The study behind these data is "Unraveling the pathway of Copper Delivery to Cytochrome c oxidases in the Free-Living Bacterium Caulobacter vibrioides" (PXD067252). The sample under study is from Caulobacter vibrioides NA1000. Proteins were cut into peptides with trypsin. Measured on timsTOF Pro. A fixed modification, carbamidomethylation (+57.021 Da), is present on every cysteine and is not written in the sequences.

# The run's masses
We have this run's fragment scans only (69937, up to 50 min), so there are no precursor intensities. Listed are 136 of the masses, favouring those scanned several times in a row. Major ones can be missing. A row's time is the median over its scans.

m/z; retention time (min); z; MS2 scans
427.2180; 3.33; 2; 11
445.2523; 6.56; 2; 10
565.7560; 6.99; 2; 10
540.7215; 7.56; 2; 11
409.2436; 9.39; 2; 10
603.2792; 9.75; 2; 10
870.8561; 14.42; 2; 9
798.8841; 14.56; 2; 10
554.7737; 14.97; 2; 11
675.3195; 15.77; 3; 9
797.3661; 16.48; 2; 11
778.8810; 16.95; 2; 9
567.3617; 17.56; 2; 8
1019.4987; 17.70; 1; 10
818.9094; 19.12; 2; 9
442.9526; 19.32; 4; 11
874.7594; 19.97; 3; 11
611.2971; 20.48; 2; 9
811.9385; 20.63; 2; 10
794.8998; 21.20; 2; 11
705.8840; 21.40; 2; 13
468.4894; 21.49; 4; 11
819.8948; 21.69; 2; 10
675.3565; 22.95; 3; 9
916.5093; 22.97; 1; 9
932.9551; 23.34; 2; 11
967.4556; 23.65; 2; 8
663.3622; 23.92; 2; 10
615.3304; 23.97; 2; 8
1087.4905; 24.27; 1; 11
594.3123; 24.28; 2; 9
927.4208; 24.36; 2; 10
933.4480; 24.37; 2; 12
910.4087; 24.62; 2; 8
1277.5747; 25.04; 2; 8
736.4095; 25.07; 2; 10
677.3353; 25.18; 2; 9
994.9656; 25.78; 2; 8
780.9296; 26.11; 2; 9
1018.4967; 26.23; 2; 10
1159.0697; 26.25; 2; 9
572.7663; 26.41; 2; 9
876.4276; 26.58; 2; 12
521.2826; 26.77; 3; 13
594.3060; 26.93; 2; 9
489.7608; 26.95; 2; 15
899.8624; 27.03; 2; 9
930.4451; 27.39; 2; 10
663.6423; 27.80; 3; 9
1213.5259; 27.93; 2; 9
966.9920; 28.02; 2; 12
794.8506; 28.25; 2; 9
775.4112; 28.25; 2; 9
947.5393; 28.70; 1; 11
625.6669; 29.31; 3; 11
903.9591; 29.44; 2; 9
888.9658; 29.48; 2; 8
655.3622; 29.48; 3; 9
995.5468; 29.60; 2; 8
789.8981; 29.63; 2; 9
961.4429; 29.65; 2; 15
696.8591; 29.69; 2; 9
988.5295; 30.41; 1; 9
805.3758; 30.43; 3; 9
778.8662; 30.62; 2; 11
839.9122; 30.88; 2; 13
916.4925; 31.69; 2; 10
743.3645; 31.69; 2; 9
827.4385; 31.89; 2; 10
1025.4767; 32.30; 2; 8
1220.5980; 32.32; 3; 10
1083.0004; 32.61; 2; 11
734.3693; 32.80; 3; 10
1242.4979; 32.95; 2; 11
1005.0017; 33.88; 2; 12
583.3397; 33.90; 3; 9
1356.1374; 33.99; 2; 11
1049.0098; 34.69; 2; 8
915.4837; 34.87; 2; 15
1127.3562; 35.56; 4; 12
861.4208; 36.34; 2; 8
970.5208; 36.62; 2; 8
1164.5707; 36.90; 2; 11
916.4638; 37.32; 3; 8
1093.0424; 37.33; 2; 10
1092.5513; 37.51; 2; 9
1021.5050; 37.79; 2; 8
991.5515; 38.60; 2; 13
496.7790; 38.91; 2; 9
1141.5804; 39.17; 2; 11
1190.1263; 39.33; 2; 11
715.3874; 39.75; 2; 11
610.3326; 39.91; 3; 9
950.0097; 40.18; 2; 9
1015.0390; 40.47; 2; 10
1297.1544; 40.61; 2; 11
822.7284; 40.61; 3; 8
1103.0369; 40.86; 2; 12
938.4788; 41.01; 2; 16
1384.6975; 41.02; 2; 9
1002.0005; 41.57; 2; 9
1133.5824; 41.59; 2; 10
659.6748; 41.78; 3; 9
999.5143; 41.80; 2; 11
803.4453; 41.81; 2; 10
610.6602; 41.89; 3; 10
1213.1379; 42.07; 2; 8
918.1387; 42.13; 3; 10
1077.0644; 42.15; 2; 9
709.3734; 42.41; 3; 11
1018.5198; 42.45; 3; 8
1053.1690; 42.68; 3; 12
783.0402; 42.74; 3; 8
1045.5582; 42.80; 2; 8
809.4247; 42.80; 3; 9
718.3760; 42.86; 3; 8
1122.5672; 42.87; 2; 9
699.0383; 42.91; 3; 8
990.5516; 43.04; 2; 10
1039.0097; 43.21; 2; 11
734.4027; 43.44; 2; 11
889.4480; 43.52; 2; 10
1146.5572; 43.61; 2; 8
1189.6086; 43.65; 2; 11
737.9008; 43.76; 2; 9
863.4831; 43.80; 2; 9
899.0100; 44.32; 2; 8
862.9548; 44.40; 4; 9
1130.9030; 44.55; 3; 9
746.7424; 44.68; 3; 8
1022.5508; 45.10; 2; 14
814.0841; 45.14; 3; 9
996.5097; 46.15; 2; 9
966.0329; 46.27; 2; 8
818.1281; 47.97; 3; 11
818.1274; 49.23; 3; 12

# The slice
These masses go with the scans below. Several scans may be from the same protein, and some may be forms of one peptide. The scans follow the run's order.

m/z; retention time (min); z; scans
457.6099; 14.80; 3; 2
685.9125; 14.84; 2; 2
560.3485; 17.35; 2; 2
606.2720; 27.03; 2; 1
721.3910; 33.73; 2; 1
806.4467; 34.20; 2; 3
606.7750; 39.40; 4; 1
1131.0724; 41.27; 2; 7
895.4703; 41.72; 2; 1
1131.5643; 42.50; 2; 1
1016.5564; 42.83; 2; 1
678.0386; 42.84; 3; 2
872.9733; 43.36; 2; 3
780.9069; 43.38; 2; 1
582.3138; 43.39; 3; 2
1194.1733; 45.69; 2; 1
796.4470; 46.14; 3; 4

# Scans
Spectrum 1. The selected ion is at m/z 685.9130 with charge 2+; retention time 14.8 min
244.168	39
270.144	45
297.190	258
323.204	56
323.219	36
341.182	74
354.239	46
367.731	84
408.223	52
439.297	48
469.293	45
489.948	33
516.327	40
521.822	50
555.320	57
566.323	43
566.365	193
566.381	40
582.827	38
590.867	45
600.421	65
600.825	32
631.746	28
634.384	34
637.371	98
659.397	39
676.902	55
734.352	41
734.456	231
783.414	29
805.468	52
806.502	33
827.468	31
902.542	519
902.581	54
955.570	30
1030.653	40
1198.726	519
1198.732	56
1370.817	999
Peak assignments: 244.168 -> y2, 566.365 -> y5, 734.456 -> y7, 367.731 -> y7^2, 902.542 -> y9, 1030.653 -> y10, 1198.732 -> y12, 270.144 -> b3, 341.182 -> b4, 566.323 -> b6, 637.371 -> b7, 805.468 -> b9, 555.320 -> b12-H2O^2, 676.902 -> p-H2O^2, 1370.817 -> p, 297.190 -> internal-PAK
Candidate peptides:
1. TAPAKPAPAPPKPK | near certain, 99%
Protein: Uncharacterized protein (CCNA_02219, A0A0H3C9A3)

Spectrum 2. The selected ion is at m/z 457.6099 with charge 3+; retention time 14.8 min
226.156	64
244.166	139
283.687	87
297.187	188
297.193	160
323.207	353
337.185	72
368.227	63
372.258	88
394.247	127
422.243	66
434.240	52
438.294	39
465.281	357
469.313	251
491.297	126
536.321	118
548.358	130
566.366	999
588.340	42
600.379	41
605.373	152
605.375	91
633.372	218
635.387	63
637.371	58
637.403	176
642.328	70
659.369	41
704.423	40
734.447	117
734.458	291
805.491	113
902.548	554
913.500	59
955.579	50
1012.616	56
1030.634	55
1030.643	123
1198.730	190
Same neutral mass as scan 1, in a different charge state and at about the same time. Shared peaks include that scan's b7, y2, y5, y7, y9, y10 and y12.
Peak assignments: 244.166 -> y2, 372.258 -> y3, 469.313 -> y4, 566.366 -> y5, 283.687 -> y5^2, 637.403 -> y6, 734.458 -> y7, 805.491 -> y8, 902.548 -> y9, 1030.643 -> y10, 1198.730 -> y12, 635.387 -> y13^2, 637.371 -> b7, 226.156 -> y2-H2O, 297.193 -> internal-PAK, 323.207 -> internal-PPK, 337.185 -> internal-PAPA, 368.227 -> internal-APAK, 394.247 -> internal-PAKP, 434.240 -> internal-PAPAP, 465.281 -> internal-PAKPA, 491.297 -> internal-PAPPK
Candidate peptides:
1. TAPAKPAPAPPKPK | near certain, 99%
Protein: Uncharacterized protein (CCNA_02219, A0A0H3C9A3)

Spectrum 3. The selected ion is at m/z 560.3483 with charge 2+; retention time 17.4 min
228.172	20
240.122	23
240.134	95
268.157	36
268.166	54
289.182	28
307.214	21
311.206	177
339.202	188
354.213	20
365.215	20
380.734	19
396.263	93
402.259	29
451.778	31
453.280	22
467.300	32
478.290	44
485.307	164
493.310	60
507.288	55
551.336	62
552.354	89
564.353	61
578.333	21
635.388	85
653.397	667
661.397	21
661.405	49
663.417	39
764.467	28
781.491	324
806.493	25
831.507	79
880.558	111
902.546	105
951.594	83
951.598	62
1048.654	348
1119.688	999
Peak assignments: 485.307 -> y5, 653.397 -> y7, 781.491 -> y8, 880.558 -> y9, 951.598 -> y10, 1048.654 -> y11, 240.134 -> b3, 339.202 -> b4, 467.300 -> b5, 564.353 -> b6, 635.388 -> b7, 831.507 -> b9, 902.546 -> b10, 451.778 -> b10^2, 764.467 -> y8-NH3, 478.290 -> b11-H2O^2, 311.206 -> a4, 551.336 -> p-H2O^2, 1119.688 -> p, 228.172 -> internal-VK, 268.166 -> internal-PAV, 365.215 -> internal-PAPV, 396.263 -> internal-PAVK, 493.310 -> internal-PAVKP
Candidate peptides:
1. APAVKPAPVAAK | near certain, 99%
Protein: Uncharacterized protein (CCNA_02219, A0A0H3C9A3)

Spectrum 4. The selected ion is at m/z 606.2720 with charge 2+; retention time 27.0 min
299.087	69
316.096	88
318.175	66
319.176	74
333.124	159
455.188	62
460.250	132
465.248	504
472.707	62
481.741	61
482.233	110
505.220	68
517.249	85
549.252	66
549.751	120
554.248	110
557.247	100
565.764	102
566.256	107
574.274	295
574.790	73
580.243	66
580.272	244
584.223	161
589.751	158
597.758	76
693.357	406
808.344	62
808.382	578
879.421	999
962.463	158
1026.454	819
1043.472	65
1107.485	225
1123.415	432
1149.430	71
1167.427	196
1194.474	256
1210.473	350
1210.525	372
Peak assignments: 318.175 -> y4, 465.248 -> y5, 580.272 -> y6, 693.357 -> y7, 808.382 -> y8, 879.421 -> y9, 1026.454 -> y10, 549.252 -> y11^2, 333.124 -> b3, 962.463 -> y10-CH4SO, 505.220 -> y10-NH3^2, 517.249 -> y11-CH4SO^2, 316.096 -> b3-NH3, 455.188 -> b5-CH4SO, 574.274 -> p-CH4SO^2, 597.758 -> p-NH3^2
Candidate peptides:
1. NAM(ox)ADLDFGGGK | near certain, 99%
Protein: Glutamate dehydrogenase/leucine dehydrogenase (CCNA_02164, A0A0H3CBC2)

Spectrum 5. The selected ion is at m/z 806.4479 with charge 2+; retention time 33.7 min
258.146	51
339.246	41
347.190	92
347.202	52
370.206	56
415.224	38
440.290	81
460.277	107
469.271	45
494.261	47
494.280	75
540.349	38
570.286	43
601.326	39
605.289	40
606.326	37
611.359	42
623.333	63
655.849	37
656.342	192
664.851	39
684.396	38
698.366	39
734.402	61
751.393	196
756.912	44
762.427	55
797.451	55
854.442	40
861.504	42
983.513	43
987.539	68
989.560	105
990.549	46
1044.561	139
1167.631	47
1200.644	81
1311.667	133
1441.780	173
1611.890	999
Peak assignments: 347.190 -> y3, 460.277 -> y4, 623.333 -> y5, 751.393 -> y7, 987.539 -> y9, 494.261 -> y9^2, 1044.561 -> y10, 1200.644 -> y12, 664.851 -> y13^2, 1441.780 -> y14, 756.912 -> y15^2, 469.271 -> b5, 762.427 -> b8, 861.504 -> b9, 989.560 -> b11, 258.146 -> y2-H2O, 1311.667 -> y13-NH3, 655.849 -> y13-H2O^2, 656.342 -> y13-NH3^2, 797.451 -> p-H2O^2, 1611.890 -> p, 370.206 -> internal-AIQG
Candidate peptides:
1. VAIQGVGHVGAYLAEK | near certain, 99%
Protein: Glutamate dehydrogenase/leucine dehydrogenase (CCNA_02164, A0A0H3CBC2)

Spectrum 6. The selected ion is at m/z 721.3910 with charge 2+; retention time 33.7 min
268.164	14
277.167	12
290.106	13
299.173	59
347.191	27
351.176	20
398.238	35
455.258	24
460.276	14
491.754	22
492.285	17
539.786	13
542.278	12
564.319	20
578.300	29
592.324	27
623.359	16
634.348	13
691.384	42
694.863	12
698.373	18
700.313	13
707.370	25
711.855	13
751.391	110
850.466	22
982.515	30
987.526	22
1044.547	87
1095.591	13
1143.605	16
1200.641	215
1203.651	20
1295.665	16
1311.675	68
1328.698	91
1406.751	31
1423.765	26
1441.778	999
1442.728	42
Against scan 5, the neutral mass is about 170.11 Da lighter. The peaks in common include that scan's y3, y4, y7, y9, y10 and y12. Moved by the same mass: scan 5's b8 to 592.324 (b6 here), b9 to 691.384 (b7 here).
Peak assignments: 347.191 -> y3, 460.276 -> y4, 751.391 -> y7, 850.466 -> y8, 987.526 -> y9, 1044.547 -> y10, 1143.605 -> y11, 1200.641 -> y12, 1328.698 -> y13, 299.173 -> b3, 398.238 -> b4, 455.258 -> b5, 592.324 -> b6, 691.384 -> b7, 982.515 -> b10, 491.754 -> b10^2, 1095.591 -> b11, 1295.665 -> b13, 1311.675 -> y13-NH3, 539.786 -> b11-NH3^2, 1441.778 -> p, 351.176 -> internal-GVGH
Candidate peptides:
1. IQGVGHVGAYLAEK | near certain, 99%
Protein: Glutamate dehydrogenase/leucine dehydrogenase (CCNA_02164, A0A0H3CBC2)

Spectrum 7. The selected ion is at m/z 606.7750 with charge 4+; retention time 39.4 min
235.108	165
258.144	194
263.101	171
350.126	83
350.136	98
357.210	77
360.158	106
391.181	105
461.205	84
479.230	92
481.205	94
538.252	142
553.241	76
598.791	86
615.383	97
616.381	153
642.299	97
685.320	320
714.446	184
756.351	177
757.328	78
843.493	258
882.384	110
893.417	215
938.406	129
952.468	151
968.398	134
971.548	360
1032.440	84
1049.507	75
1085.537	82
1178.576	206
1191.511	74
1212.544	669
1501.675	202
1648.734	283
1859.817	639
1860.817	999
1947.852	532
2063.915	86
Peak assignments: 391.181 -> y3, 538.252 -> y4, 685.320 -> y5, 756.351 -> y6, 893.417 -> y7, 1049.507 -> y9, 1501.675 -> y13, 1648.734 -> y14, 882.384 -> y15^2, 1860.817 -> y16, 1947.852 -> y17, 553.241 -> y19^4, 258.144 -> y2-H2O, 757.328 -> b14-H2O^2, 1212.544 -> p^2, 235.108 -> internal-FD-CO, 263.101 -> internal-FD, 350.136 -> internal-FDS, 360.158 -> internal-PDF, 481.205 -> internal-AFFD
Candidate peptides:
1. TLFDSPDFEGHEGVHAFFDEK | near certain, 99%
Protein: Glutamate dehydrogenase/leucine dehydrogenase (CCNA_02164, A0A0H3CBC2)

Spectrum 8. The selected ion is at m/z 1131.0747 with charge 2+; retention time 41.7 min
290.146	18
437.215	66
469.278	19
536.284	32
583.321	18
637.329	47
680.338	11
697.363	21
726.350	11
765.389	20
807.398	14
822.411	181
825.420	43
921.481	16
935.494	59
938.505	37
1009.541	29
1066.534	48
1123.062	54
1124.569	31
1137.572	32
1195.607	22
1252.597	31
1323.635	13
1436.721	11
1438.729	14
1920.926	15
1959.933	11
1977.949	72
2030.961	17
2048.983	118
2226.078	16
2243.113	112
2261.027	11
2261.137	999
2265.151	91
Peak assignments: 290.146 -> y2, 437.215 -> y3, 536.284 -> y4, 637.329 -> y5, 765.389 -> y6, 822.411 -> y7, 935.494 -> y8, 1066.534 -> y9, 1137.572 -> y10, 1252.597 -> y11, 1323.635 -> y12, 1436.721 -> y13, 1920.926 -> y18, 1977.949 -> y19, 2048.983 -> y20, 469.278 -> b6, 583.321 -> b7, 697.363 -> b8, 825.420 -> b9, 938.505 -> b10, 1009.541 -> b11, 1124.569 -> b12, 1195.607 -> b13, 1959.933 -> y19-H2O, 2030.961 -> y20-H2O, 680.338 -> b8-NH3, 921.481 -> b10-NH3, 2261.137 -> p
Candidate peptides:
1. VIAGGANNQLADAMIGQTVFDR | near certain, 99%
Protein: Glutamate dehydrogenase/leucine dehydrogenase (CCNA_02164, A0A0H3CBC2)

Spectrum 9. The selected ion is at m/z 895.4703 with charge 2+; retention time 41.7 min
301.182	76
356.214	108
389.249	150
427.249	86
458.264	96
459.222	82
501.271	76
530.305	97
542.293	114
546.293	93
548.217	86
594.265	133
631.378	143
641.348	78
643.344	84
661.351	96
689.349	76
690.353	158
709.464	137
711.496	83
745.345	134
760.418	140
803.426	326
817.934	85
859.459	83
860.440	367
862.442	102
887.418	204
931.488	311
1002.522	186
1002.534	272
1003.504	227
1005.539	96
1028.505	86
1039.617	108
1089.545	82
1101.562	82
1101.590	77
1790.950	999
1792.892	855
Peak assignments: 389.249 -> y3, 631.378 -> y5, 803.426 -> y7, 860.440 -> y8, 931.488 -> y9, 1002.522 -> y10, 1101.590 -> y11, 356.214 -> b3, 427.249 -> b4, 689.349 -> b6, 859.459 -> b8, 501.271 -> y4-NH3, 542.293 -> y11-H2O^2
Candidate peptides:
1. LLEADFVAAGGDLETIR | near certain, 99%
Protein: 3-oxoacyl-ACP synthase (CCNA_00907, A0A0H3C839)

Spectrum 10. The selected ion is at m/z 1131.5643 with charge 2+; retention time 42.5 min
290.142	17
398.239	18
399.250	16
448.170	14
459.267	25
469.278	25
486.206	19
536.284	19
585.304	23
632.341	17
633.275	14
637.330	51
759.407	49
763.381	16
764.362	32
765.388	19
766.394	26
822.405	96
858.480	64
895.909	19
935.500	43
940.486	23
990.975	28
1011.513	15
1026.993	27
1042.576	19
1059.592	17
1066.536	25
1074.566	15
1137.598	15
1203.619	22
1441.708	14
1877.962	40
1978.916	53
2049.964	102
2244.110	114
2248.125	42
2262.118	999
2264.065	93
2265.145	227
Peak assignments: 290.142 -> y2, 536.284 -> y4, 637.330 -> y5, 765.388 -> y6, 822.405 -> y7, 935.500 -> y8, 1066.536 -> y9, 1978.916 -> y19, 2049.964 -> y20, 398.239 -> b5, 469.278 -> b6, 2262.118 -> p
Candidate peptides:
1. VIAGGAN(deam)NQLADAMIGQTVFDR | toss-up, 40%
2. VIAGGANN(deam)QLADAMIGQTVFDR | toss-up, 40%
3. VIAGGANNQ(deam)LADAMIGQTVFDR | long shot, 20%
Positional isomers that this scan does not fully resolve.
Protein: Glutamate dehydrogenase/leucine dehydrogenase (CCNA_02164, A0A0H3CBC2)

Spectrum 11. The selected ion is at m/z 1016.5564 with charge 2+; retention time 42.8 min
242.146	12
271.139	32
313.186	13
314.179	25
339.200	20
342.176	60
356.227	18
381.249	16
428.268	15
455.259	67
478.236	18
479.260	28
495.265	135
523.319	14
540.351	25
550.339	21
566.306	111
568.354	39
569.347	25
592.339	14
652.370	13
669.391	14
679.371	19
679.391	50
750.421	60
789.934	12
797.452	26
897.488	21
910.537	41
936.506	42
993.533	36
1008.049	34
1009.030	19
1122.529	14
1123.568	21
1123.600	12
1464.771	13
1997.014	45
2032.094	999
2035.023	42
Peak assignments: 495.265 -> y4, 566.306 -> y5, 679.391 -> y6, 750.421 -> y7, 936.506 -> y8, 993.533 -> y9, 1464.771 -> y13, 242.146 -> b3, 313.186 -> b4, 455.259 -> b6, 568.354 -> b7, 669.391 -> b8, 797.452 -> b9, 910.537 -> b10, 478.236 -> y4-NH3, 550.339 -> b7-H2O, 540.351 -> a7, 1008.049 -> p-NH3^2, 2032.094 -> p, 271.139 -> internal-GAAA
Candidate peptides:
1. IGAAAAITQLEGWAIAPNHK | near certain, 99%
Protein: Putative pterin-4-alpha-carbinolamine dehydratase (CCNA_00245, B8GYB5)

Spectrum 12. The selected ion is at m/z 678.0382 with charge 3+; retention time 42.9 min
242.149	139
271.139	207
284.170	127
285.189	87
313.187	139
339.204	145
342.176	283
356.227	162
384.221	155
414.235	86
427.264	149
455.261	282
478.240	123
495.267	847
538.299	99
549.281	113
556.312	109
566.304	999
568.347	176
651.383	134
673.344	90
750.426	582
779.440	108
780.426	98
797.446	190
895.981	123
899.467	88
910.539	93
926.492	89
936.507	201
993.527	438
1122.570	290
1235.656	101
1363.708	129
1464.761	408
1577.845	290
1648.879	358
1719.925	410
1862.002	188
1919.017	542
The same neutral mass as scan 11, at another charge and at about the same time. The peaks in common include scan 11's b9, b10, y4, y5, y7, y8, y9 and y13.
Peak assignments: 284.170 -> y2, 495.267 -> y4, 566.304 -> y5, 750.426 -> y7, 936.507 -> y8, 993.527 -> y9, 1122.570 -> y10, 1235.656 -> y11, 1363.708 -> y12, 1464.761 -> y13, 1577.845 -> y14, 1648.879 -> y15, 1719.925 -> y16, 895.981 -> y17^2, 1862.002 -> y18, 1919.017 -> y19, 242.149 -> b3, 313.187 -> b4, 384.221 -> b5, 455.261 -> b6, 568.347 -> b7, 797.446 -> b9, 910.539 -> b10, 478.240 -> y4-NH3, 549.281 -> y5-NH3, 651.383 -> b8-H2O, 779.440 -> b9-H2O, 780.426 -> b9-NH3, 356.227 -> a5, 427.264 -> a6, 271.139 -> internal-GAAA, 414.235 -> internal-AITQ
Candidate peptides:
1. IGAAAAITQLEGWAIAPNHK | near certain, 99%
Protein: Putative pterin-4-alpha-carbinolamine dehydratase (CCNA_00245, B8GYB5)

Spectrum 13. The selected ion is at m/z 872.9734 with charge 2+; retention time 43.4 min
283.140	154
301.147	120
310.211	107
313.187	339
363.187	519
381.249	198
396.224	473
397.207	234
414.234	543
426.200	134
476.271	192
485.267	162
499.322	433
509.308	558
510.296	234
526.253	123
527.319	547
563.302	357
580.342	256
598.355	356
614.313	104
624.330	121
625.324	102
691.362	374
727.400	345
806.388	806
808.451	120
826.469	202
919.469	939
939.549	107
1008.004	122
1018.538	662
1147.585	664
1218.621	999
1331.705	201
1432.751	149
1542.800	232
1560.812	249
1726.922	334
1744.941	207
Peak assignments: 363.187 -> y3, 476.271 -> y4, 563.302 -> y5, 691.362 -> y6, 806.388 -> y7, 919.469 -> y8, 1018.538 -> y9, 1147.585 -> y10, 1218.621 -> y11, 1331.705 -> y12, 1432.751 -> y13, 1560.812 -> y14, 313.187 -> b3, 414.234 -> b4, 527.319 -> b5, 598.355 -> b6, 727.400 -> b7, 826.469 -> b8, 939.549 -> b9, 1542.800 -> y14-H2O, 396.224 -> b4-H2O, 397.207 -> b4-NH3, 509.308 -> b5-H2O, 510.296 -> b5-NH3, 580.342 -> b6-H2O, 808.451 -> b8-H2O, 499.322 -> a5, 1744.941 -> p
Candidate peptides:
1. LAQTLAEVIDQSISEK | near certain, 99%
Protein: Glutamate dehydrogenase/leucine dehydrogenase (CCNA_02164, A0A0H3CBC2)

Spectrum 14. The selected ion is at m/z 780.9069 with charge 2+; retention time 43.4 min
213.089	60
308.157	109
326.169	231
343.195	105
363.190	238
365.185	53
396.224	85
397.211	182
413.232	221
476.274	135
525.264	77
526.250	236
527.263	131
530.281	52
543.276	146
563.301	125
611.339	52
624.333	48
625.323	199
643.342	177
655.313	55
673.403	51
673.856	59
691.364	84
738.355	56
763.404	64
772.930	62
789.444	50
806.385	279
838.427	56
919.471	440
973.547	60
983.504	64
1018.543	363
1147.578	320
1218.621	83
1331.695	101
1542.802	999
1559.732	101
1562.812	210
Relative to scan 13, this peptide measures about 184.13 Da lighter. Recurring here: that scan's y5, y6, y7, y8, y9, y10, y11 and y12. Moved by the same mass: that scan's b5 to 343.195 (b3 here), b7 to 543.276 (b5 here).
Peak assignments: 363.190 -> y3, 476.274 -> y4, 563.301 -> y5, 691.364 -> y6, 806.385 -> y7, 919.471 -> y8, 1018.543 -> y9, 1147.578 -> y10, 1218.621 -> y11, 1331.695 -> y12, 343.195 -> b3, 543.276 -> b5, 213.089 -> b2-NH3, 326.169 -> b3-NH3, 396.224 -> b4-H2O, 397.211 -> b4-NH3, 525.264 -> b5-H2O, 526.250 -> b5-NH3, 624.333 -> b6-H2O, 625.323 -> b6-NH3
Candidate peptides:
1. QTLAEVIDQSISEK | near certain, 99%
Protein: Glutamate dehydrogenase/leucine dehydrogenase (CCNA_02164, A0A0H3CBC2)

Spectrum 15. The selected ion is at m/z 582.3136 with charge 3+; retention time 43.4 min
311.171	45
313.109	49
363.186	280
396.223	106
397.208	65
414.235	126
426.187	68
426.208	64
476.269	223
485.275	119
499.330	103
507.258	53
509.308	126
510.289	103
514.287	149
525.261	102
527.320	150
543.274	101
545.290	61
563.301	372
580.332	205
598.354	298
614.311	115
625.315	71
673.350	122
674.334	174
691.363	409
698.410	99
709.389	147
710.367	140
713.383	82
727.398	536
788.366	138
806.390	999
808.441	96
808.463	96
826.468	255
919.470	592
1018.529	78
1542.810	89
The same neutral mass as scan 13, in a different charge state and at about the same time. The peaks in common include scan 13's b8, y3, y4, y5, y6, y7, y8 and y9.
Peak assignments: 363.186 -> y3, 476.269 -> y4, 563.301 -> y5, 691.363 -> y6, 806.390 -> y7, 919.470 -> y8, 1018.529 -> y9, 414.235 -> b4, 527.320 -> b5, 598.354 -> b6, 727.398 -> b7, 826.468 -> b8, 545.290 -> y5-H2O, 673.350 -> y6-H2O, 674.334 -> y6-NH3, 788.366 -> y7-H2O, 1542.810 -> y14-H2O, 396.223 -> b4-H2O, 397.208 -> b4-NH3, 509.308 -> b5-H2O, 510.289 -> b5-NH3, 709.389 -> b7-H2O, 710.367 -> b7-NH3, 808.463 -> b8-H2O
Candidate peptides:
1. LAQTLAEVIDQSISEK | near certain, 99%
Protein: Glutamate dehydrogenase/leucine dehydrogenase (CCNA_02164, A0A0H3CBC2)

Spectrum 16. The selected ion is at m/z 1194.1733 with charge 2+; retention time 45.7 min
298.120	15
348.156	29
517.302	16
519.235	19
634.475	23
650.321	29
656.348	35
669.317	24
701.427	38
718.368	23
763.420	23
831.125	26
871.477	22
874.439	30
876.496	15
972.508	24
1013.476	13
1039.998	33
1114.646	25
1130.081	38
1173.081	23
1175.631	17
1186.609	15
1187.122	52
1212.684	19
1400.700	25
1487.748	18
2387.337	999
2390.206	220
Peak assignments: 517.302 -> y5, 701.427 -> y7, 1212.684 -> y12, 650.321 -> b7, 763.420 -> b8, 876.496 -> b9, 1175.631 -> b12, 2387.337 -> p
Candidate peptides:
1. LHAAGAELIIADVNQVALAEVAAK | very likely, 90%
Protein: Glutamate dehydrogenase/leucine dehydrogenase (CCNA_02164, A0A0H3CBC2)

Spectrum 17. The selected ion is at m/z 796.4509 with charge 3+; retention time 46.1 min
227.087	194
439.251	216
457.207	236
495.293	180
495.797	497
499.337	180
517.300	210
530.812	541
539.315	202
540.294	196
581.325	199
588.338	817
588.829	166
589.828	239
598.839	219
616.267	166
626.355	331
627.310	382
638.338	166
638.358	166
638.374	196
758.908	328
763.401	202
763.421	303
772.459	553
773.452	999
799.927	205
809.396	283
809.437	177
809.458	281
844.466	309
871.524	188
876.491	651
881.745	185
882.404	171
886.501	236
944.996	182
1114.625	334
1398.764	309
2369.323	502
Peak assignments: 517.300 -> y5, 588.338 -> y6, 772.459 -> y8, 871.524 -> y9, 1398.764 -> y14, 763.401 -> b8, 876.491 -> b9, 495.293 -> b10^2, 530.812 -> b11^2, 758.908 -> b15^2, 799.927 -> b16-NH3^2, 457.207 -> internal-DVNQ
Candidate peptides:
1. LHAAGAELIIADVNQVALAEVAAK | very likely, 90%
Protein: Glutamate dehydrogenase/leucine dehydrogenase (CCNA_02164, A0A0H3CBC2)

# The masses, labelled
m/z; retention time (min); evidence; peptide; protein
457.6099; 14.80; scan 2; TAPAKPAPAPPKPK; Uncharacterized protein (A0A0H3C9A3)
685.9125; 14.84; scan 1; TAPAKPAPAPPKPK; Uncharacterized protein (A0A0H3C9A3)
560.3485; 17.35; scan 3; APAVKPAPVAAK; Uncharacterized protein (A0A0H3C9A3)
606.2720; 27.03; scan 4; NAM(ox)ADLDFGGGK; Glutamate dehydrogenase/leucine dehydrogenase (A0A0H3CBC2)
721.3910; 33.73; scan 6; IQGVGHVGAYLAEK; Glutamate dehydrogenase/leucine dehydrogenase (A0A0H3CBC2)
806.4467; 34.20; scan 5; VAIQGVGHVGAYLAEK; Glutamate dehydrogenase/leucine dehydrogenase (A0A0H3CBC2)
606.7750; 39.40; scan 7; TLFDSPDFEGHEGVHAFFDEK; Glutamate dehydrogenase/leucine dehydrogenase (A0A0H3CBC2)
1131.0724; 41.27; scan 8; VIAGGANNQLADAMIGQTVFDR; Glutamate dehydrogenase/leucine dehydrogenase (A0A0H3CBC2)
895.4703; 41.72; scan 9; LLEADFVAAGGDLETIR; 3-oxoacyl-ACP synthase (A0A0H3C839)
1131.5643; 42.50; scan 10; VIAGGAN(deam)NQLADAMIGQTVFDR (site uncertain); Glutamate dehydrogenase/leucine dehydrogenase (A0A0H3CBC2)
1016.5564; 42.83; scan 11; IGAAAAITQLEGWAIAPNHK; CCNA_00245
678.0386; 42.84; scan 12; IGAAAAITQLEGWAIAPNHK; CCNA_00245
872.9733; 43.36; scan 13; LAQTLAEVIDQSISEK; Glutamate dehydrogenase/leucine dehydrogenase (A0A0H3CBC2)
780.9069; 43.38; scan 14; QTLAEVIDQSISEK; Glutamate dehydrogenase/leucine dehydrogenase (A0A0H3CBC2)
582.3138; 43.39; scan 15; LAQTLAEVIDQSISEK; Glutamate dehydrogenase/leucine dehydrogenase (A0A0H3CBC2)
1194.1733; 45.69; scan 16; LHAAGAELIIADVNQVALAEVAAK; Glutamate dehydrogenase/leucine dehydrogenase (A0A0H3CBC2)
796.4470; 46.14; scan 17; LHAAGAELIIADVNQVALAEVAAK; Glutamate dehydrogenase/leucine dehydrogenase (A0A0H3CBC2)

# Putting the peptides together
- Scans 1, 2 and 3: 2 peptides of Uncharacterized protein (CCNA_02219, A0A0H3C9A3). These scans cover residues 205-230 of its 262 residues.
- Scans 4, 5, 6, 7, 8, 10, 13, 14, 15, 16 and 17: 8 peptides of Glutamate dehydrogenase/leucine dehydrogenase (CCNA_02164, A0A0H3CBC2). These scans cover residues 2-22, 69-80, 175-214, 254-275 and 318-333 of its 353 residues.